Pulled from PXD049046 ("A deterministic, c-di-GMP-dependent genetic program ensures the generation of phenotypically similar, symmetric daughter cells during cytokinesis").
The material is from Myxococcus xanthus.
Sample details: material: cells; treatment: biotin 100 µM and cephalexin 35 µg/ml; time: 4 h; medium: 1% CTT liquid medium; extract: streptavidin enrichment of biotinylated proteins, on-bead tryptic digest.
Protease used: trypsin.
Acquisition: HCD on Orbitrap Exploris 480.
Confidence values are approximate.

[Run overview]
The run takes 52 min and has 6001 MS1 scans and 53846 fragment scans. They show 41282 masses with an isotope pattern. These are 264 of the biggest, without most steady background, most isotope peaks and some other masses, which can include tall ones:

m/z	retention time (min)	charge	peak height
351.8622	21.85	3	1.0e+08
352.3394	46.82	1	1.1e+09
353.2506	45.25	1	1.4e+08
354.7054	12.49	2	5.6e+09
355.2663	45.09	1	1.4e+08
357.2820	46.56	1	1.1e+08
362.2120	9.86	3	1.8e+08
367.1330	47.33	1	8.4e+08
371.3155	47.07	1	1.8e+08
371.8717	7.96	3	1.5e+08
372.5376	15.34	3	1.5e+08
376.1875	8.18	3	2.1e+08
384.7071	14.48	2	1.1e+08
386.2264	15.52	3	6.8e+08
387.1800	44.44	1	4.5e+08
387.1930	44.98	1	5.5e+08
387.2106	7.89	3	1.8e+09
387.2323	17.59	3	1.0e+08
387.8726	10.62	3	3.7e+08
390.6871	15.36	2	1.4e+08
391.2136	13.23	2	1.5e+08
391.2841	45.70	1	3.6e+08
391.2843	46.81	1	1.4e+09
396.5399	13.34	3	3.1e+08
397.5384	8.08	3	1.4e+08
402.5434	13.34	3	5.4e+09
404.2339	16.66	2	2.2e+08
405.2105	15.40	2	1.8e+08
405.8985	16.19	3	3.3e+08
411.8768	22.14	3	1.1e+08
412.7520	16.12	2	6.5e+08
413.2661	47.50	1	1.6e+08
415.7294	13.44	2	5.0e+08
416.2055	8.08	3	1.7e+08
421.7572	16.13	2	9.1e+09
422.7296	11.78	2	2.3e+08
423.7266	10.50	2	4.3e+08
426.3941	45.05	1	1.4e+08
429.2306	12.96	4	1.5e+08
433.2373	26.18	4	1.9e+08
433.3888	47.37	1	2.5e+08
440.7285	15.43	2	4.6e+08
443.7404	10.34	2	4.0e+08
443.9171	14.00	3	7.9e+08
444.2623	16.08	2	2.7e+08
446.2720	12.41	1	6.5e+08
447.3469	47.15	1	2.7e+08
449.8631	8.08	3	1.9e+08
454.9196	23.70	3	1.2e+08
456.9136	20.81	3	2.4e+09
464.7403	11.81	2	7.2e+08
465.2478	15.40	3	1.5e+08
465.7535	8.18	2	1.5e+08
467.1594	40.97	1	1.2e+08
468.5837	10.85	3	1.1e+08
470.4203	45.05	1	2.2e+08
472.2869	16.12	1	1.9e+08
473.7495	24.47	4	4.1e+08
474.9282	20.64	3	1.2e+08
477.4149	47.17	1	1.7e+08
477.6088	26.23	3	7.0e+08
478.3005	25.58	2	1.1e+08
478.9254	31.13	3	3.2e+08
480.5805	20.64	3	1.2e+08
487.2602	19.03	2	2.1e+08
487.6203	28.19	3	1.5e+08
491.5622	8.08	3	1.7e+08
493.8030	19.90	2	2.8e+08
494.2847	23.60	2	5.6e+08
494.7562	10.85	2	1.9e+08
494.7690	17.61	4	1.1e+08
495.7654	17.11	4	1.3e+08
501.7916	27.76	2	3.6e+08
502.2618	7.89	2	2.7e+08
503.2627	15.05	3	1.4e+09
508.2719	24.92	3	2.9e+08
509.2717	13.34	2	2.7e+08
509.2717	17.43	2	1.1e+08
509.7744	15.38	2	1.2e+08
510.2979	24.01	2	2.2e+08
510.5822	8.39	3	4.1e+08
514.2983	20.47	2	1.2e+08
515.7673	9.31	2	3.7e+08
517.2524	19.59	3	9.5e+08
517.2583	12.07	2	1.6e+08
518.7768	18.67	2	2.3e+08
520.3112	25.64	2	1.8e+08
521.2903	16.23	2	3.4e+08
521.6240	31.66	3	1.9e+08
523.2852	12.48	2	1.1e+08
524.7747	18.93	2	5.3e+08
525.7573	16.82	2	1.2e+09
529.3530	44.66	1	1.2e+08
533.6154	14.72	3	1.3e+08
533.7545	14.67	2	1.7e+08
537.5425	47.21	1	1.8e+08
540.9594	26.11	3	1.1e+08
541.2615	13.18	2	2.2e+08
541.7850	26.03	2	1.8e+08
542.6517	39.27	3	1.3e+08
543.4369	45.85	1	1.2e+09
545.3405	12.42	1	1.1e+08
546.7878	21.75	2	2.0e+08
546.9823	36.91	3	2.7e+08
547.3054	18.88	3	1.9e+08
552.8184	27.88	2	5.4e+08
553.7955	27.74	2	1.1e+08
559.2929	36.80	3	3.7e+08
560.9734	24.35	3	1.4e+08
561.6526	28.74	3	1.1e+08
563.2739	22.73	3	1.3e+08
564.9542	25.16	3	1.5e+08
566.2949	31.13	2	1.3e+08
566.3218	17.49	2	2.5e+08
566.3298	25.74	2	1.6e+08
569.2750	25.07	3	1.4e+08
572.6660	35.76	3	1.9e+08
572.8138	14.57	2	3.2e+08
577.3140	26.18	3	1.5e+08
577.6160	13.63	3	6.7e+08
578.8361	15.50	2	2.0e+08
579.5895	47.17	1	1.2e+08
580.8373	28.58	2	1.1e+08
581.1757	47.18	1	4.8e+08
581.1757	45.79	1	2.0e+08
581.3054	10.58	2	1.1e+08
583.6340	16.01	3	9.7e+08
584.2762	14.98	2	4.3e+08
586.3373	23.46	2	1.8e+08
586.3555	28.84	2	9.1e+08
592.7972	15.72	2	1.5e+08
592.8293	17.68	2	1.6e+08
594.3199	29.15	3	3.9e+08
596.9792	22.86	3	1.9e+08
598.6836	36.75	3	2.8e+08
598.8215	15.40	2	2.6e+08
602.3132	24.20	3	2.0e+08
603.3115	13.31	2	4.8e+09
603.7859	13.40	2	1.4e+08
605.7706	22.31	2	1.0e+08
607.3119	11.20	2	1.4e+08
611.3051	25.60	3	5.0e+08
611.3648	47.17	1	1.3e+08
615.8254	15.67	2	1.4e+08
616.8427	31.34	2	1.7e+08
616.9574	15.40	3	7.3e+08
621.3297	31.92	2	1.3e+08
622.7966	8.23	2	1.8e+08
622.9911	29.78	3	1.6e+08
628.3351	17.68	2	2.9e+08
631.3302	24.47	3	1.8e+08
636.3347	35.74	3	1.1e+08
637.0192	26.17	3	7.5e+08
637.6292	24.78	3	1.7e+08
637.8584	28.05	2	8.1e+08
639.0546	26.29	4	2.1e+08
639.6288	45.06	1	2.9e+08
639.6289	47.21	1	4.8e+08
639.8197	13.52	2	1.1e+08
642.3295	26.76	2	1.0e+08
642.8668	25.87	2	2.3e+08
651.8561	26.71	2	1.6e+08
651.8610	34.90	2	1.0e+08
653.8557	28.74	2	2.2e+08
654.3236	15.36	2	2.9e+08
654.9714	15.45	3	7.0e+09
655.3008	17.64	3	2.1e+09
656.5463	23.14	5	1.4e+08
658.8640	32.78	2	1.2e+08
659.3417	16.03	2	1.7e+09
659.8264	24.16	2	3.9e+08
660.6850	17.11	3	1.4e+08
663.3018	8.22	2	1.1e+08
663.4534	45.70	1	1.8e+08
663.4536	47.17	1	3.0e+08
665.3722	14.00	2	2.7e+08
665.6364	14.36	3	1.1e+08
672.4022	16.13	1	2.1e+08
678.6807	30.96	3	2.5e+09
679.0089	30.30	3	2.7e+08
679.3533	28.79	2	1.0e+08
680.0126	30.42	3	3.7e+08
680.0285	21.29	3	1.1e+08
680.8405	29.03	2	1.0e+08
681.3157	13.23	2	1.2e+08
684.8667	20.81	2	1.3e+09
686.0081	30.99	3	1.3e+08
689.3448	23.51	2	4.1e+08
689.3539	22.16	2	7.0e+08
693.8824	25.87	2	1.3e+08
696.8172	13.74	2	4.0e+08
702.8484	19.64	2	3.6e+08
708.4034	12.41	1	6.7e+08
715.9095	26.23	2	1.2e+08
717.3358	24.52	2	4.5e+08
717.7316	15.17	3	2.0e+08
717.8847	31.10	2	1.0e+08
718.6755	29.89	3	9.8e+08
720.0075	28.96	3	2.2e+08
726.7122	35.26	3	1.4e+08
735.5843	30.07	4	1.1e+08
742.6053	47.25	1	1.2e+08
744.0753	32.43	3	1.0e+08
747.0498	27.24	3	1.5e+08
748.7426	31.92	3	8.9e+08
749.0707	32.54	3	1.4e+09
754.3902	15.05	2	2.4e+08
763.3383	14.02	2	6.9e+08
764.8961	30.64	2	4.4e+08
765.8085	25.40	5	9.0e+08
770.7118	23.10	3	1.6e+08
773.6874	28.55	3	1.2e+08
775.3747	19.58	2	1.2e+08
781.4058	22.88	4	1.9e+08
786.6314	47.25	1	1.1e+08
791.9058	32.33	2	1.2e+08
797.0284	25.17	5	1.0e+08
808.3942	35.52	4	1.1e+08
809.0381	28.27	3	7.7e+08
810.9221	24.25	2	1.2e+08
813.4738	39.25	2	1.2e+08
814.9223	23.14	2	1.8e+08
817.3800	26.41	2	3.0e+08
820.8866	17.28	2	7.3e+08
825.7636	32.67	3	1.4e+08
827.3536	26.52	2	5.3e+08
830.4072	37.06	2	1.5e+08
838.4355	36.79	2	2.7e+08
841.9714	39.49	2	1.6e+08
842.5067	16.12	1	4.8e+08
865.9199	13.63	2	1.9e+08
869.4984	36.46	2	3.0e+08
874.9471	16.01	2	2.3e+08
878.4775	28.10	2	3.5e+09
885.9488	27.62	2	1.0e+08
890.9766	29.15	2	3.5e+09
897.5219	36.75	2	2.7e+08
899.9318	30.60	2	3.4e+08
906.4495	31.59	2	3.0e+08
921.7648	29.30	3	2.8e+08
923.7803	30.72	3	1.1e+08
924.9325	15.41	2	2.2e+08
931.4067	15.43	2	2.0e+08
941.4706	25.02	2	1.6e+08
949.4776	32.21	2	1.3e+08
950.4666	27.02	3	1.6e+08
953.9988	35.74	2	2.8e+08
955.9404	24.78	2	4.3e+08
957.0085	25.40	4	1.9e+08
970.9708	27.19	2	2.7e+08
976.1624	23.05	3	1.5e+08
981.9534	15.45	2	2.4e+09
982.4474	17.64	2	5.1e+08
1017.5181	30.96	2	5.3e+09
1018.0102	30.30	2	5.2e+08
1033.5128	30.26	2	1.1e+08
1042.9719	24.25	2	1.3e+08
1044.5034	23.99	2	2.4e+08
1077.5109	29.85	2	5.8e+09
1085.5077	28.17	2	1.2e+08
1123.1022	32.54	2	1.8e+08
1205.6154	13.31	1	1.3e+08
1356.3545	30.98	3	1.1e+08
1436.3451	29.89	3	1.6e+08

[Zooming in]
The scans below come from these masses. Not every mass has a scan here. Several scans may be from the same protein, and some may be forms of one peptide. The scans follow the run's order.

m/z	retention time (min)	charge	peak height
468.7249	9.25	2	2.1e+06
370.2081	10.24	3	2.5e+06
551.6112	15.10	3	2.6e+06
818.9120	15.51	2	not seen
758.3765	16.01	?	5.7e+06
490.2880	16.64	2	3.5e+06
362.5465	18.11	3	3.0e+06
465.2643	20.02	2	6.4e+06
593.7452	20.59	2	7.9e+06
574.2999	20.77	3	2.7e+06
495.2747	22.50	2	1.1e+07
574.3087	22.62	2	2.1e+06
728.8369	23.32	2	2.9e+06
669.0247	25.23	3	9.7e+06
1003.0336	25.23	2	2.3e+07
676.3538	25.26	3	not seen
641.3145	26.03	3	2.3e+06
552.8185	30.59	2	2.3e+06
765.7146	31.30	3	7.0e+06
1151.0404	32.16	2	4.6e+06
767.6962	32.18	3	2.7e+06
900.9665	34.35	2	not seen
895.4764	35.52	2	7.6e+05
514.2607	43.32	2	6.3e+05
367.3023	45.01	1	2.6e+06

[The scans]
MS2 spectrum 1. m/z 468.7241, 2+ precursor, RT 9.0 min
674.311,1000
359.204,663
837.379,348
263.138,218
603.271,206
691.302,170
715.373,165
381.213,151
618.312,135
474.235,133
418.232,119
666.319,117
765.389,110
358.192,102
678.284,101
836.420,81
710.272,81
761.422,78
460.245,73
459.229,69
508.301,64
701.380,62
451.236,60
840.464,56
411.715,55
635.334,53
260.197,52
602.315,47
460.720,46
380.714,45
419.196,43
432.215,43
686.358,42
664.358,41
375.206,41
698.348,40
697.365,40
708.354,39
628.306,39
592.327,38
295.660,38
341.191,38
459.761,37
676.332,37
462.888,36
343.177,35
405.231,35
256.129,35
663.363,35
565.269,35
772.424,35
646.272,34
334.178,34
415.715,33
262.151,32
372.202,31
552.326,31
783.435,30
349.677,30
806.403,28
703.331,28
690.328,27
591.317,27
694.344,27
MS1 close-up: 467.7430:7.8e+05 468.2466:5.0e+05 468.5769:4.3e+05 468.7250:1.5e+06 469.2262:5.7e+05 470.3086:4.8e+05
Likeliest peptide: VYAEDPSR
Confidence: almost certain, 99%
Annotated peaks:
262.15 y2
263.14 b2
334.18 b3
341.19 y3-H2O
359.20 y3
419.20 y7 2+
474.24 y4
603.27 y5
674.31 y6
837.38 y7

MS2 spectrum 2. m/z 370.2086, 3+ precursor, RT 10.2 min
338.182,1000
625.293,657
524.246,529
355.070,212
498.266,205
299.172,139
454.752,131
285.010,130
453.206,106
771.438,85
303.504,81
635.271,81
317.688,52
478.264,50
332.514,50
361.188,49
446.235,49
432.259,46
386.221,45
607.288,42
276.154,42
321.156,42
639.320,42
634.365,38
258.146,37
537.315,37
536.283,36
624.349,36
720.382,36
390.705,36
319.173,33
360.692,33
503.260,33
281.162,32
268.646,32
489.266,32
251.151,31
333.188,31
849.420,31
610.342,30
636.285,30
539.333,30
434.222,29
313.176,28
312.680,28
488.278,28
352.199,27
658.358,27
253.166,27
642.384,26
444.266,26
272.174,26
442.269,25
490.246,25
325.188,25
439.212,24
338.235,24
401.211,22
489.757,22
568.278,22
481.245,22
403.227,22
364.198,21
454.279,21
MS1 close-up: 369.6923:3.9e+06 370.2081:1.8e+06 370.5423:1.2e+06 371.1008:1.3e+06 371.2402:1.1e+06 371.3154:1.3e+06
Likeliest peptide: LSHLRPEEK
Confidence: almost certain, 99%
Annotated peaks:
258.15 y2-H2O
276.15 y2
303.50 y7 3+
332.51 y8 3+
338.18 b3
386.22 y6 2+
446.24 y7-NH3 2+
454.75 y7 2+
489.27 y8-H2O 2+
489.76 y8-NH3 2+
498.27 y8 2+
658.36 y5
771.44 y6

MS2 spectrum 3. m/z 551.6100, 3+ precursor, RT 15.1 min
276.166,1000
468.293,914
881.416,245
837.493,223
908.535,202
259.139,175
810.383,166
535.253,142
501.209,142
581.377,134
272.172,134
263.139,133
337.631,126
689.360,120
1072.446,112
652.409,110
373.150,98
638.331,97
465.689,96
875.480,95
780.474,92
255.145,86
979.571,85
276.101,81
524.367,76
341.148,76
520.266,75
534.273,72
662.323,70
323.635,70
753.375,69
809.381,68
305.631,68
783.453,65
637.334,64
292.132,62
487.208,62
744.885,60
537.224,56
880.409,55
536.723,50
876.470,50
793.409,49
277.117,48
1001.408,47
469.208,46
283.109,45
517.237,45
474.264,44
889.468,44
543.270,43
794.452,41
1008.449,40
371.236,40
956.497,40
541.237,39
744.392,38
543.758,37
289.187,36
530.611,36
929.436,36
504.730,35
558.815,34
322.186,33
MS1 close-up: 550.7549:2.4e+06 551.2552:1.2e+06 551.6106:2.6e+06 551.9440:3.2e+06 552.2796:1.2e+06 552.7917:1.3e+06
Likeliest peptide: M(+15.99)QSSSHAAGGAALPVPR
Confidence: almost certain, 99%
Annotated peaks:
255.15 y2-NH3
272.17 y2
276.10 b2
337.63 b6 2+
371.24 y3
373.15 b7 2+
465.69 b10 2+
468.29 y4
501.21 b11 2+
536.72 b12 2+
537.22 b12 2+ isotope
558.82 y12 2+
581.38 y5
637.33 y14-NH3 2+
652.41 y6
689.36 y15 2+
744.39 y16-H2O 2+
744.89 y16-NH3 2+
780.47 y8
837.49 y9
908.54 y10
979.57 y11
1001.41 b11
1008.45 b12-CH4SO
1072.45 b12

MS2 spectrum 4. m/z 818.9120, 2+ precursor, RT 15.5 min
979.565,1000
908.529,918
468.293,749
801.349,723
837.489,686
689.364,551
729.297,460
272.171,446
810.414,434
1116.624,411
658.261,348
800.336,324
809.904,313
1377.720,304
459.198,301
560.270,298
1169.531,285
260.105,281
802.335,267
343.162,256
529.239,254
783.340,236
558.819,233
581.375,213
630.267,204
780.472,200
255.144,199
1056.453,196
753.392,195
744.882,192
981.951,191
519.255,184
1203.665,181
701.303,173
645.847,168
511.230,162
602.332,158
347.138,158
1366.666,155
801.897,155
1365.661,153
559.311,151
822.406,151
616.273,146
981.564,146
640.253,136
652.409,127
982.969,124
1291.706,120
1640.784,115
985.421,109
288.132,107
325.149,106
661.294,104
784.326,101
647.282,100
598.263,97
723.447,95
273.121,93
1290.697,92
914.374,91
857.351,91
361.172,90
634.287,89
Compared with scan 3, the neutral mass is about 16.00 Da lighter. Recurring here: that scan's y5, y6, y8, y9, y10, y11, y12 2+ and y15 2+. Shifted by that mass: that scan's b2 to 260.11, b11 to 985.42, b12 to 1056.45.
Likeliest peptide: MQSSSHAAGGAALPVPR
Confidence: almost certain, 99%
Annotated peaks:
255.14 y2-NH3
260.11 b2
272.17 y2
347.14 b3
468.29 y4
558.82 y12 2+
581.38 y5
602.33 y13 2+
630.27 a6
640.25 b6-H2O
645.85 y14 2+
652.41 y6
658.26 b6
689.36 y15 2+
701.30 a7
723.45 y7
729.30 b7
744.88 y16-NH3 2+
753.39 y16 2+
780.47 y8
800.34 b8
809.90 precursor-H2O 2+
837.49 y9
857.35 b9
908.53 y10
914.37 b10
979.57 y11
985.42 b11
1056.45 b12
1116.62 y12
1169.53 b13
1203.67 y13
1290.70 y14
1291.71 y14 isotope
1365.66 b15
1366.67 b15 isotope
1377.72 y15

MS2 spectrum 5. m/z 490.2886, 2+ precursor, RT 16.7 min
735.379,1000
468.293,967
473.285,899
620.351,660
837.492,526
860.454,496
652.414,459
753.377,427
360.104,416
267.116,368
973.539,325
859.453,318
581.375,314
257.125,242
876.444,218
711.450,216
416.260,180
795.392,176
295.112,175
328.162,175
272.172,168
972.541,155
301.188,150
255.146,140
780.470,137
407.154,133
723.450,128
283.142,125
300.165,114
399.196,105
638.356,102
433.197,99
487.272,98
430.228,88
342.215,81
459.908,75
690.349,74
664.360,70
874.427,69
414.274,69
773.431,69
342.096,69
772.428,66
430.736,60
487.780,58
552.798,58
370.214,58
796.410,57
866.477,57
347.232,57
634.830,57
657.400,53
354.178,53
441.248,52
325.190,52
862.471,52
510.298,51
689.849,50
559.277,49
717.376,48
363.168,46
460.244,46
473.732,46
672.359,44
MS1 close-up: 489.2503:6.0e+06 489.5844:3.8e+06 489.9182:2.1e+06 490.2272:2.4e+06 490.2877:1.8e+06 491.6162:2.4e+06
Relative to scan 4, the neutral mass is about 657.25 Da lighter. Shared peaks include scan 4's y2, y4, y5, y6, y7, y8 and y9. Shifted by that mass: scan 4's b10 to 257.13 (b4 here), b12 to 399.20 (b6 here).
Likeliest peptide: AAGGAALPVPR
Confidence: almost certain, 99%
Annotated peaks:
255.15 y2-NH3
257.13 b4
272.17 y2
300.17 a5
328.16 b5
399.20 b6
468.29 y4
581.38 y5
652.41 y6
723.45 y7
780.47 y8
837.49 y9

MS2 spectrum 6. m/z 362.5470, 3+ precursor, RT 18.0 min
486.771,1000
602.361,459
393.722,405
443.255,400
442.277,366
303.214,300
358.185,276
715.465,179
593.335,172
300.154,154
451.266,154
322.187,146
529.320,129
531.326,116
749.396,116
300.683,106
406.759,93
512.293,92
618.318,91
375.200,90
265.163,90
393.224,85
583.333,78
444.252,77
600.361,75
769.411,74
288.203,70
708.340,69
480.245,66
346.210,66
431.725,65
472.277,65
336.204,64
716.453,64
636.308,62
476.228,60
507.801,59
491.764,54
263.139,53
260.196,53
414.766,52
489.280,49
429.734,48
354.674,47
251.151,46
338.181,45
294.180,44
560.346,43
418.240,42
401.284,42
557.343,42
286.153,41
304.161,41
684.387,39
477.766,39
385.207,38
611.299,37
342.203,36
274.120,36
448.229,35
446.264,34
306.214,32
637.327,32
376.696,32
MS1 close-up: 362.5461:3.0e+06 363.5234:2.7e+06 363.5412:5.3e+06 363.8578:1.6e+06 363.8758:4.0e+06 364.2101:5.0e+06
Likeliest peptide: LSVWAPTRR
Confidence: almost certain, 99%
Annotated peaks:
265.16 y4 2+
300.68 y5 2+
385.21 y6-NH3 2+
393.72 y6 2+
443.26 y7 2+
477.77 y8-H2O 2+
486.77 y8 2+
512.29 y4-NH3
529.32 y4
583.33 y5-NH3
600.36 y5
769.41 y6-NH3

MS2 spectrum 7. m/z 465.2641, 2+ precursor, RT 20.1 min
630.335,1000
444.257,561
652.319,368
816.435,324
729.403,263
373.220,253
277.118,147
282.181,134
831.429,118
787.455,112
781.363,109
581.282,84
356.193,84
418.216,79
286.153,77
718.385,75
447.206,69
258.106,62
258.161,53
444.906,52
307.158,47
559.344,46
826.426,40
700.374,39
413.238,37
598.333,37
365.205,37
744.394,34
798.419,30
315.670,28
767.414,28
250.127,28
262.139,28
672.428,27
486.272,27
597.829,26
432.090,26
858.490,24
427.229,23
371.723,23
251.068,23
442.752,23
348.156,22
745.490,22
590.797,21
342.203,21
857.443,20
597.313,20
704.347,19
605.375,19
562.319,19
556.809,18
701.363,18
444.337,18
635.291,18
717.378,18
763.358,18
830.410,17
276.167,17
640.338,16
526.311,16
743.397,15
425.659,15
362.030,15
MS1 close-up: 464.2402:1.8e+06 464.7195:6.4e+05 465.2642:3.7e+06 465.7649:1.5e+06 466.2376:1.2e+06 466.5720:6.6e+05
Compared with scan 6, the neutral mass is about 156.11 Da lighter. Shifted by that mass, divided by the ion's charge: that scan's y4 to 373.22 (y3 here), y5 to 444.26 (y4 here), y6 2+ to 315.67 (y5 2+ here), y7 2+ to 365.21 (y6 2+ here).
Likeliest peptide: LSVWAPTR
Confidence: almost certain, 99%
Annotated peaks:
258.16 int. VW-CO
276.17 y2
282.18 b3-H2O
286.15 int. VW
307.16 y5-NH3 2+
315.67 y5 2+
356.19 y3-NH3
365.21 y6 2+
373.22 y3
427.23 y4-NH3
444.26 y4
486.27 b4
630.34 y5
729.40 y6
798.42 y7-H2O
816.44 y7
Likely co-fragmented peptide: FEAYGWR, 2+, precursor 464.72. Ions: b2 277.12, b3 348.16, y3 418.22, y4 581.28, y5 652.32, y6 781.36

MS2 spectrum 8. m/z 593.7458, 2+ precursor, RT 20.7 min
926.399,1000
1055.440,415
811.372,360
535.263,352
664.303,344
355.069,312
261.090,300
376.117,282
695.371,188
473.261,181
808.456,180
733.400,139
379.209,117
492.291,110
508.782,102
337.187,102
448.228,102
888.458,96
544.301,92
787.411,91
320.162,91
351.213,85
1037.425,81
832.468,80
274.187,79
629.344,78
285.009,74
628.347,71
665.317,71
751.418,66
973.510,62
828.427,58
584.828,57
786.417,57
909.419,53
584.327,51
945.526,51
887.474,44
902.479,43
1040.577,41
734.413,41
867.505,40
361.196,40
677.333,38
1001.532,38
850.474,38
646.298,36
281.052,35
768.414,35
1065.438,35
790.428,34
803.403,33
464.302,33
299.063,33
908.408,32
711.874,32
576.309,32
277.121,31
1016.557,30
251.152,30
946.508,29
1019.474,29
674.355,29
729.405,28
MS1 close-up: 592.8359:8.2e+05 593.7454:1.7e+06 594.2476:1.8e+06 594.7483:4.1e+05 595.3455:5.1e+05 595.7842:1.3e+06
Likeliest peptide: MEDFESSWR
Confidence: almost certain, 99%
Annotated peaks:
261.09 b2
361.20 y2
376.12 b3
448.23 y3
535.26 y4
646.30 y5-H2O
664.30 y5
811.37 y6
926.40 y7
1037.43 y8-H2O
1055.44 y8

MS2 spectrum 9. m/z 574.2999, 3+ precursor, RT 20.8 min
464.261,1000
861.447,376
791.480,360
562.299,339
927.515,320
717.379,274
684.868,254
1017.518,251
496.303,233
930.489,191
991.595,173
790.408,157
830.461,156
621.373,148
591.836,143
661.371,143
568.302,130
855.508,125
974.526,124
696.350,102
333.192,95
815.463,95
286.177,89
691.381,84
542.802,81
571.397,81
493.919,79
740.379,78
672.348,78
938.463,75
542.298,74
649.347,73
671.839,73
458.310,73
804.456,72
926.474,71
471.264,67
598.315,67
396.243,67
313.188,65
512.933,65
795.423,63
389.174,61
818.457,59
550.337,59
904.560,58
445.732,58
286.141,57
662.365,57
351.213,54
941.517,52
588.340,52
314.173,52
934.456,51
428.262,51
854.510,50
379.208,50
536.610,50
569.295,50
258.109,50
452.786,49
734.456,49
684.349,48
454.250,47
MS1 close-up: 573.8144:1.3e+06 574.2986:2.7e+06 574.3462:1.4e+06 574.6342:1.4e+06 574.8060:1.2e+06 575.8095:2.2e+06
Likeliest peptide: LAGHFASLEVQNHAAR
Confidence: highly likely, 90%
Annotated peaks:
351.21 a4
379.21 b4
454.25 y4
493.92 y13 3+
536.61 y15 3+
568.30 y5
598.32 y11 2+
671.84 y12 2+
684.35 b7
696.35 y6
740.38 y13 2+
795.42 y7
926.47 b9
Likely co-fragmented peptide: TAIAEVPFGGGK, 2+, precursor 573.81. Ions: b3 286.18, y6 562.30, y7 661.37, y8 790.41, y9 861.45, y10 974.53

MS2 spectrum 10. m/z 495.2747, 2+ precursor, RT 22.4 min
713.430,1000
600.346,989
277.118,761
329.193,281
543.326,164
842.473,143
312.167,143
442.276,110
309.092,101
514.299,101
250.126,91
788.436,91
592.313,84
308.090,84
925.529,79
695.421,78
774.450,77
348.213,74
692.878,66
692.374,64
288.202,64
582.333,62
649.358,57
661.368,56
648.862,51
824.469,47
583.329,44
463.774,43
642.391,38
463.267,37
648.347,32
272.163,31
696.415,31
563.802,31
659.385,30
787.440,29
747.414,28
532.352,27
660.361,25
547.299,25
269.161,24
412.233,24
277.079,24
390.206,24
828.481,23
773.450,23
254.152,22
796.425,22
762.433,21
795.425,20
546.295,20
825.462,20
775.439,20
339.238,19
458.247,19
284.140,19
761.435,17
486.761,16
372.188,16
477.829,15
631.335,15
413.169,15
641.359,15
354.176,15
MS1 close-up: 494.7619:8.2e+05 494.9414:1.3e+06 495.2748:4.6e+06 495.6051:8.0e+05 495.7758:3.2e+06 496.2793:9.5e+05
Likeliest peptide: FEIGTLPGR
Confidence: almost certain, 99%
Annotated peaks:
272.16 y5 2+
277.12 b2
312.17 y3-NH3
329.19 y3
348.21 y7-H2O 2+
372.19 b3-H2O
390.21 b3
442.28 y4
486.76 precursor-NH3 2+
543.33 y5
582.33 y6-H2O
600.35 y6
695.42 y7-H2O
713.43 y7
824.47 y8-H2O
842.47 y8

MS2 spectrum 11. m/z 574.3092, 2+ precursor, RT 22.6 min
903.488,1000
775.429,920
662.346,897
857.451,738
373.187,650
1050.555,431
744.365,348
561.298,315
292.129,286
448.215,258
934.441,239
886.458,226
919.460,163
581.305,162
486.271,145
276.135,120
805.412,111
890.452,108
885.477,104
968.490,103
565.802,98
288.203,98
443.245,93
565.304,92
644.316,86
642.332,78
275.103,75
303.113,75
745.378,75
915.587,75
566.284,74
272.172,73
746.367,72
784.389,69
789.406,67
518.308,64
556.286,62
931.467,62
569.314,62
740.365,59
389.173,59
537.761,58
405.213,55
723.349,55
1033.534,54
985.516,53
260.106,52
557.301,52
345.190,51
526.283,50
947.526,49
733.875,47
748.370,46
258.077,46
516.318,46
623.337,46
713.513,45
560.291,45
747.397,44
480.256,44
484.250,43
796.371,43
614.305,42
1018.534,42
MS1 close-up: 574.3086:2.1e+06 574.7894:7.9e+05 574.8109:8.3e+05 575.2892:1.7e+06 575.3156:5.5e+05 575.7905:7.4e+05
Likeliest peptide: PFQLTISEGR
Confidence: almost certain, 99%
Annotated peaks:
276.14 int. FQ
345.19 a3
373.19 b3
443.25 y8-H2O 2+
448.22 y4
486.27 b4
561.30 y5
565.30 precursor-H2O 2+
565.80 precursor-H2O 2+ isotope
662.35 y6
775.43 y7
885.48 y8-H2O
886.46 y8-NH3
903.49 y8
1033.53 y9-NH3
1050.56 y9

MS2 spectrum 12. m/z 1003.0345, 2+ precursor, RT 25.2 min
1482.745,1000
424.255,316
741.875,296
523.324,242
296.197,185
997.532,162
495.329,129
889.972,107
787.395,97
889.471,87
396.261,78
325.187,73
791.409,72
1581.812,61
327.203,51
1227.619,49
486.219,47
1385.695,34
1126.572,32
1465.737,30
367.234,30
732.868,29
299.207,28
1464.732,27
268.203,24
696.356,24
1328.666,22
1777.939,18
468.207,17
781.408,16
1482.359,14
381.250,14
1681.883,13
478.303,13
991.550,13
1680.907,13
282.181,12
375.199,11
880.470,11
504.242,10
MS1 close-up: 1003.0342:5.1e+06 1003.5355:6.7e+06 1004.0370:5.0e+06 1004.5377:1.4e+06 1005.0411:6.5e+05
Likeliest peptide: AGVPVVPGTTEPIPSVEEAR
Confidence: almost certain, 99%
Annotated peaks:
296.20 int. VPV
325.19 b4
375.20 y3
396.26 a5
424.26 b5
486.22 int. PGTTE
495.33 a6
504.24 y4
523.32 b6
732.87 y14-H2O 2+
741.88 y14 2+
787.40 y7
791.41 y15 2+
880.47 y17-H2O 2+
889.47 y17 2+
889.97 y17 2+ isotope
997.53 y9
1126.57 y10
1227.62 y11
1328.67 y12
1385.70 y13
1464.73 y14-H2O
1465.74 y14-H2O isotope
1482.75 y14
1581.81 y15
1777.94 y17

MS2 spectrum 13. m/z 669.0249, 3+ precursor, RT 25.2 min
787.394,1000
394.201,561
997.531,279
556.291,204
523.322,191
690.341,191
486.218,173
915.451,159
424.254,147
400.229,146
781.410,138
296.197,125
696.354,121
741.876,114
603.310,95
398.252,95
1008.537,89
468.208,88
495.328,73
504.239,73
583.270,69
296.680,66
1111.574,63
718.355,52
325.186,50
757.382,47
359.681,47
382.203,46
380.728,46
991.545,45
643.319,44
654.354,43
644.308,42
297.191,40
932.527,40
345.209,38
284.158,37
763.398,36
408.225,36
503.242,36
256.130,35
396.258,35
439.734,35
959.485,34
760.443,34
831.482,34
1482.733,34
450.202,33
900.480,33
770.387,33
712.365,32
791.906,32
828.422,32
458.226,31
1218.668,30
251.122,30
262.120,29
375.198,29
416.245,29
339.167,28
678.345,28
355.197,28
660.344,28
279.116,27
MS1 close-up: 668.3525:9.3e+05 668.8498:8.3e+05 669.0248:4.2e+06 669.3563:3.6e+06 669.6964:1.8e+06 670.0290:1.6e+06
The same neutral mass as scan 12, at another charge and at about the same time. Shared peaks include that scan's b5, b6, y3, y4, y7, y9, y14 and y14 2+.
Likeliest peptide: AGVPVVPGTTEPIPSVEEAR
Confidence: almost certain, 99%
Annotated peaks:
256.13 int. PGT
284.16 int. PSV
296.20 int. VPV
297.19 a4
325.19 b4
355.20 int. VPGT
375.20 y3
394.20 y7 2+
396.26 a5
424.25 b5
486.22 int. PGTTE
495.33 a6
504.24 y4
523.32 b6
583.27 int. PGTTEP
603.31 y5
690.34 y6
741.88 y14 2+
760.44 b9-H2O
787.39 y7
900.48 y8
997.53 y9
1008.54 b11
1218.67 b13
1482.73 y14

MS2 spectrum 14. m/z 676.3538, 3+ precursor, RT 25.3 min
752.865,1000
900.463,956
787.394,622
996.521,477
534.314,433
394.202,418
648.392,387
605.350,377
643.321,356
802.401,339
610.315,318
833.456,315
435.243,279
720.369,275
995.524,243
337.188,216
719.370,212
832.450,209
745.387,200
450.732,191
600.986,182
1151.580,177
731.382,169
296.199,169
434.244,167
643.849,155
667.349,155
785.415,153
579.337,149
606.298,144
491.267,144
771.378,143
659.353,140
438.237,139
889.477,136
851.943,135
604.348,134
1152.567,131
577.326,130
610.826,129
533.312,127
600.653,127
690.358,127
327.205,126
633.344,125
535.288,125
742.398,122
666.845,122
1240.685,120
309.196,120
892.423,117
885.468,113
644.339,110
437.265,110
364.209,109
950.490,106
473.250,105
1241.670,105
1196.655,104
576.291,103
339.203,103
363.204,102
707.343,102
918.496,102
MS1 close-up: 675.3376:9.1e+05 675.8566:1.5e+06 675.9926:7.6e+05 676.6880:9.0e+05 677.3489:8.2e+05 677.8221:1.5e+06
Likeliest peptide: AGVPVVPGTTEPIPSVEEAR + a sodium ion in place of a proton (+21.982 Da) (site open)
Confidence: about even, 40%
Annotated peaks:
296.20 int. VPV
394.20 y7 2+
752.87 y14 2+
787.39 y7
802.40 y15 2+
851.94 y16 2+

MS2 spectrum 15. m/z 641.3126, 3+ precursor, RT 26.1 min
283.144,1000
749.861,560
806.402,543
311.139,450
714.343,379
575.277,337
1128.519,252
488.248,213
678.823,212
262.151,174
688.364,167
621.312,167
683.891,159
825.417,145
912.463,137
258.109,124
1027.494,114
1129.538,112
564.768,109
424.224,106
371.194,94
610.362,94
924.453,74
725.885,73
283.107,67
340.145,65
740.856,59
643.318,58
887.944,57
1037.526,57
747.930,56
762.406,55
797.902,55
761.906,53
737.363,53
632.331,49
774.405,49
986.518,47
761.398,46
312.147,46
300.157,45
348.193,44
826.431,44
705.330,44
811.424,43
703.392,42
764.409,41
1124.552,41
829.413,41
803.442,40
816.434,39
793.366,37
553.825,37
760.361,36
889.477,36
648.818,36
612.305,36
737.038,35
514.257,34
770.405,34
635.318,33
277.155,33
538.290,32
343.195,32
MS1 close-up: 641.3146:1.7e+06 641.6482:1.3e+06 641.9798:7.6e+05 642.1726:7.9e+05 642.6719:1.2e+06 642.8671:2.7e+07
Likeliest peptide: FYLAADITDSHLSPESR
Confidence: almost certain, 99%
Annotated peaks:
258.11 int. AAD
262.15 y2
277.16 int. YL
283.14 a2
300.16 int. ADI
311.14 b2
348.19 int. YLA
371.19 int. LAAD
424.22 b3
488.25 y4
564.77 y10 2+
575.28 y5
612.31 y11-H2O 2+
621.31 y11 2+
635.32 precursor-H2O 3+
678.82 y12 2+
688.36 y6
705.33 y13-H2O 2+
714.34 y13 2+
740.86 y14-H2O 2+
749.86 y14 2+
806.40 y15 2+
825.42 y7
912.46 y8
1128.52 y10

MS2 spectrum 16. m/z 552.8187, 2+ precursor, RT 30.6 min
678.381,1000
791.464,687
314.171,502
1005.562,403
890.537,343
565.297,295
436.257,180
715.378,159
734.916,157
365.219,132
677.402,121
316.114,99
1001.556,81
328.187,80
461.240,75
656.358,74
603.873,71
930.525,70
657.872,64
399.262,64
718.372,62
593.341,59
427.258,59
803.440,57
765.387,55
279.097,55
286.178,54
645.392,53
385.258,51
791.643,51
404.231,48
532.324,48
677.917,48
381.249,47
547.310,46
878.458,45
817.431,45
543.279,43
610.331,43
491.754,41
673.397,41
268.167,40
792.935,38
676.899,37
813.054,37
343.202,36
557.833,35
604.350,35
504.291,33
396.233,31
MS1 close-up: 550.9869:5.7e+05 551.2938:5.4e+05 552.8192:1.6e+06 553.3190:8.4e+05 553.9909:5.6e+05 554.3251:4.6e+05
Likeliest peptide: VDVILEAFAK
Confidence: almost certain, 99%
Annotated peaks:
286.18 a3
314.17 b3
328.19 int. DVI
365.22 y3
396.23 y7 2+
399.26 a4
427.26 b4
436.26 y4
461.24 int. LEAF
565.30 y5
678.38 y6
791.46 y7
890.54 y8
1005.56 y9

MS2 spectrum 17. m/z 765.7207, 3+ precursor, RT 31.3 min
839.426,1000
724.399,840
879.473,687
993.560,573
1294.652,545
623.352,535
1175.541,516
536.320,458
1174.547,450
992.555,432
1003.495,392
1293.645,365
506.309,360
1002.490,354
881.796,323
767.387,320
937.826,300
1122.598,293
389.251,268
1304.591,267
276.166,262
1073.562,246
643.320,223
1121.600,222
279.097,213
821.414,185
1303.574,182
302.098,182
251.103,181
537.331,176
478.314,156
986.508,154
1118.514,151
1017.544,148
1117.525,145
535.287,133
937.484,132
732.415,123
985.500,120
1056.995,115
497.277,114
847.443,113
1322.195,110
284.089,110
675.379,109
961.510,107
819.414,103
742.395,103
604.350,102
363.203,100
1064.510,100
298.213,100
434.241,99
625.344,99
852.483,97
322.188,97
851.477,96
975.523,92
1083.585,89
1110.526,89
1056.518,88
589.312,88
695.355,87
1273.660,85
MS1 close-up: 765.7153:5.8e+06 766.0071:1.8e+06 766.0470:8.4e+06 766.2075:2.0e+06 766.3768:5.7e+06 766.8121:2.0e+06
Likeliest peptide: AILAHPEFIEGDYDTSFLTR
Confidence: highly likely, 90%
Annotated peaks:
251.10 int. DY-CO
276.17 y2
279.10 int. DY
284.09 int. EGD-H2O
298.21 b3
302.10 int. EGD
322.19 int. LAH
389.25 y3
478.31 a5
506.31 b5
536.32 y4
623.35 y5
724.40 y6
821.41 y7-H2O
839.43 y7
851.48 a8
852.48 a8 isotope
879.47 b8
992.56 b9
1002.49 y8
1003.50 y8 isotope
1117.53 y9
1121.60 b10
1122.60 b10 isotope
1174.55 y10
1175.54 y10 isotope
1293.65 b12
1294.65 b12 isotope
1303.57 y11
Likely co-fragmented peptide: VAAPPPAATPAAPAPAAEKPVEKPGHQVTSPFVGTFYR, 5+, precursor 765.81. Ions: b7 604.35, y5 643.32, b8 675.38, y8 986.51, y11 1273.66

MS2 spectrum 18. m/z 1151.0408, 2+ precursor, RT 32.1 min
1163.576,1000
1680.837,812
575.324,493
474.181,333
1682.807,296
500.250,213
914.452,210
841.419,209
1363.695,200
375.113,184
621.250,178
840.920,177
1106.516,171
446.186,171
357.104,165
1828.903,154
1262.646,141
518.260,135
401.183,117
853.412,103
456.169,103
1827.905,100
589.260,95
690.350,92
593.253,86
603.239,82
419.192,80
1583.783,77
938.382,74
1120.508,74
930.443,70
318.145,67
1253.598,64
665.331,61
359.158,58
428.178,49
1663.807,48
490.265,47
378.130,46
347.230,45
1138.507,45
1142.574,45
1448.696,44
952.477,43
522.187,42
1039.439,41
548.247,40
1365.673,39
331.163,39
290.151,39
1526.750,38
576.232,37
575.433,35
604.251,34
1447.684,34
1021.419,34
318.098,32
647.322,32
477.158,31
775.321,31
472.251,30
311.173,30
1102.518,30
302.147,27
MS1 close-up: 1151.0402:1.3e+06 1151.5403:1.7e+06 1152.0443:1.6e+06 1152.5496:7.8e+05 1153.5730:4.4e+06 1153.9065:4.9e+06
Likeliest peptide: DDSGVFPGYTVPNVYDPMISK
Confidence: almost certain, 99%
Annotated peaks:
311.17 int. VPN
318.10 b3
318.15 int. PGY
347.23 y3
357.10 b4-H2O
359.16 int. DSGV
375.11 b4
419.19 int. PGYT
446.19 a5
456.17 b5-H2O
474.18 b5
518.26 int. PGYTV
575.32 y5
589.26 int. PNVYD
603.24 b6-H2O
621.25 b6
690.35 y6
775.32 b8
840.92 y15 2+
841.42 y15 2+ isotope
853.41 y7
914.45 y16 2+
938.38 b9
952.48 y8
1021.42 b10-H2O
1039.44 b10
1120.51 b11-H2O
1138.51 b11
1163.58 y10
1262.65 y11
1363.70 y12
1526.75 y13
1583.78 y14
1663.81 y15-NH3
1680.84 y15
1827.91 y16
1828.90 y16 isotope

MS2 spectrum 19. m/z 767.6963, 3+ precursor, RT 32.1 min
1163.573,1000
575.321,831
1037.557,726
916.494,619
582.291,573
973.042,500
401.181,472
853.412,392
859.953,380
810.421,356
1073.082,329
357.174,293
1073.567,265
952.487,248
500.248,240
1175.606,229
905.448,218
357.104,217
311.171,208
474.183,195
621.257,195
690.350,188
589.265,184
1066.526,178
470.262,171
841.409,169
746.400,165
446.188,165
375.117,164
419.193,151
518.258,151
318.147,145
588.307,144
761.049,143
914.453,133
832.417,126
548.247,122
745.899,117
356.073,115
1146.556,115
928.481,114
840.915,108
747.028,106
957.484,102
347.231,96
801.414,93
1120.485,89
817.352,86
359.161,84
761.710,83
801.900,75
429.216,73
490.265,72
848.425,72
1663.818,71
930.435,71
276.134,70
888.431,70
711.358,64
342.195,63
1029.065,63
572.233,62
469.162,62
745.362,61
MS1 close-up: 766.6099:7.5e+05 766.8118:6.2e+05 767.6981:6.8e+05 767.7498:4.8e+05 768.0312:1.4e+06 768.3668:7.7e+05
The same neutral mass as scan 18, in a different charge state and at about the same time. Recurring here: that scan's y3, y5, y6, y7, y8, y10, y15 2+ and y16 2+.
Likeliest peptide: DDSGVFPGYTVPNVYDPMISK
Confidence: almost certain, 99%
Annotated peaks:
311.17 int. VPN
318.15 int. PGY
347.23 y3
357.10 b4-H2O
375.12 b4
419.19 int. PGYT
429.22 int. PMIS
446.19 a5
474.18 b5
518.26 int. PGYTV
575.32 y5
582.29 y10 2+
589.27 int. PNVYD
621.26 b6
690.35 y6
832.42 y15-NH3 2+
840.92 y15 2+
853.41 y7
905.45 y16-H2O 2+
914.45 y16 2+
952.49 y8
1066.53 y9
1120.49 b11-H2O
1146.56 y10-NH3
1163.57 y10
1663.82 y15-NH3

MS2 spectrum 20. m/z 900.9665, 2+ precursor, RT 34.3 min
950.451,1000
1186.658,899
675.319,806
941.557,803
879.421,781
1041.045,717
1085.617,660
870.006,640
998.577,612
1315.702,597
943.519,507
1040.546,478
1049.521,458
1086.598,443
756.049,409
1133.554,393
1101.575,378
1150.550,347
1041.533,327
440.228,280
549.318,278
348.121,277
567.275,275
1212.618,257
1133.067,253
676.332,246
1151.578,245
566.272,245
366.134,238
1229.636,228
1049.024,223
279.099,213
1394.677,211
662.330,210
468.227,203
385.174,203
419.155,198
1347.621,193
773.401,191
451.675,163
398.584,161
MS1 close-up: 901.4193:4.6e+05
Likeliest peptide: ELGWETSGPPVVGFLGR
Confidence: highly likely, 90%
Annotated peaks:
468.23 b4-H2O
549.32 y5
941.56 y9
998.58 y10
1085.62 y11
1186.66 y12
1315.70 y13

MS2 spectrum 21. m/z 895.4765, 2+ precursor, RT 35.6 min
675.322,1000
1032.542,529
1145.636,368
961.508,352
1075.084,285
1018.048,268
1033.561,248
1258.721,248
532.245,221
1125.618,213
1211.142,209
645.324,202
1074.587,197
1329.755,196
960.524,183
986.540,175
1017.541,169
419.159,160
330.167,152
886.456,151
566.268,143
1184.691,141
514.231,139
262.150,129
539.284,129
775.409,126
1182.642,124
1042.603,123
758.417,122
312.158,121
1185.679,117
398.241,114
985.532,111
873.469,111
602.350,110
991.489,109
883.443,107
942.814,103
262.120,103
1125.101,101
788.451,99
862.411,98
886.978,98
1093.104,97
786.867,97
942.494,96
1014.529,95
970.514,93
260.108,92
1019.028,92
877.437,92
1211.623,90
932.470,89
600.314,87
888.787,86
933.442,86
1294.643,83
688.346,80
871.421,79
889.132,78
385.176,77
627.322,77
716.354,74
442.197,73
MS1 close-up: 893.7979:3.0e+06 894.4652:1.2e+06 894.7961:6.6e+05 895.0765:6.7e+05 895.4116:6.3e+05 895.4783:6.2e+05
Likeliest peptide: LSEMALLASVVHTYQK
Confidence: almost certain, 99%
Annotated peaks:
312.16 b3-H2O
330.17 b3
419.16 int. SEMA
514.23 b5-H2O
532.25 b5
539.28 y4
627.32 b6-H2O
645.32 b6
758.42 b7
775.41 y6
886.98 precursor-NH3 2+
961.51 y8
1014.53 y9-H2O
1032.54 y9
1145.64 y10
1258.72 y11
1329.76 y12

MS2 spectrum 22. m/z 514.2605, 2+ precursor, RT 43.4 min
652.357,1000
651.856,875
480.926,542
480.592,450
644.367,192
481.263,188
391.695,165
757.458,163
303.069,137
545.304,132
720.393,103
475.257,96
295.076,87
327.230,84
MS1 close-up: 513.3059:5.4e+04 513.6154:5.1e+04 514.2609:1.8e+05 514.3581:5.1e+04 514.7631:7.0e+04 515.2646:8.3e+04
Likeliest peptide: unknown

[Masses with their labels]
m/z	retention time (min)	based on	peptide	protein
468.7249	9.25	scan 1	VYAEDPSR	pccA
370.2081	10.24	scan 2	LSHLRPEEK	Molecular chaperone DnaJ (A0AAE6KUW9)
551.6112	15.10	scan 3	M(+15.99)QSSSHAAGGAALPVPR	Cytochrome c oxidase subunit 3 family protein (A0A7Y4MVC7)
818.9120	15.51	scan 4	MQSSSHAAGGAALPVPR	Cytochrome c oxidase subunit 3 family protein (A0A7Y4MVC7)
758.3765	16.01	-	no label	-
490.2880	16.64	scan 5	AAGGAALPVPR	Cytochrome c oxidase subunit 3 family protein (A0A7Y4MVC7)
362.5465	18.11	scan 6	LSVWAPTRR	pccA
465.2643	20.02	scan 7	LSVWAPTR	pccA
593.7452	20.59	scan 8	MEDFESSWR	pccA
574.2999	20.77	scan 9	LAGHFASLEVQNHAAR	Cytochrome c oxidase subunit 3 family protein (A0A7Y4MVC7)
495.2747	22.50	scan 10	FEIGTLPGR	Cytochrome c oxidase subunit 3 family protein (A0A7Y4MVC7)
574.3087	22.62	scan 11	PFQLTISEGR	FHA domain-containing protein (A0A7Y4IGI8)
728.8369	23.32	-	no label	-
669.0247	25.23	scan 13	AGVPVVPGTTEPIPSVEEAR	pccA
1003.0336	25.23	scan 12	AGVPVVPGTTEPIPSVEEAR	pccA
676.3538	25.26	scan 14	AGVPVVPGTTEPIPSVEEAR + a sodium ion in place of a proton (+21.982 Da) (site open) (only a guess)	pccA, if the peptide is right
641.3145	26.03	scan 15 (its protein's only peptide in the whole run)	FYLAADITDSHLSPESR	STAS/SEC14 domain-containing protein (A0AAE6FW75) (rests on one peptide)
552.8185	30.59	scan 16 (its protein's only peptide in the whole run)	VDVILEAFAK	mannose-1-phosphate guanylyltransferase (A0A7Y4IP63) (rests on one peptide)
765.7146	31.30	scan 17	AILAHPEFIEGDYDTSFLTR	pccA
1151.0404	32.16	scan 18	DDSGVFPGYTVPNVYDPMISK	pccA
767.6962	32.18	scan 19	DDSGVFPGYTVPNVYDPMISK	pccA
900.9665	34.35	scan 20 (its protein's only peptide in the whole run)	ELGWETSGPPVVGFLGR	Glycosyl transferase family 1 (A0AAE6FWM1) (rests on one peptide)
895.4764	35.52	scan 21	LSEMALLASVVHTYQK	pccA
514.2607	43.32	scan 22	no label	-
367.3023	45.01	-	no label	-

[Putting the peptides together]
- Scans 1, 6, 7, 8, 12, 13, 17, 18, 19 and 21: 8 peptides of Propionyl-CoA carboxylase, alpha subunit (pccA, Q1DDA2). These scans cover residues 128-147, 176-184, 340-347, 369-398, 425-444 and 457-472 of its 505 residues. Scan 14 may belong here too.
- Scans 3, 4, 5, 9 and 10: 4 peptides of Cytochrome c oxidase subunit 3 family protein (HNV28_35305, A0A7Y4MVC7). These scans cover residues 1-33 and 132-140 of its 222 residues.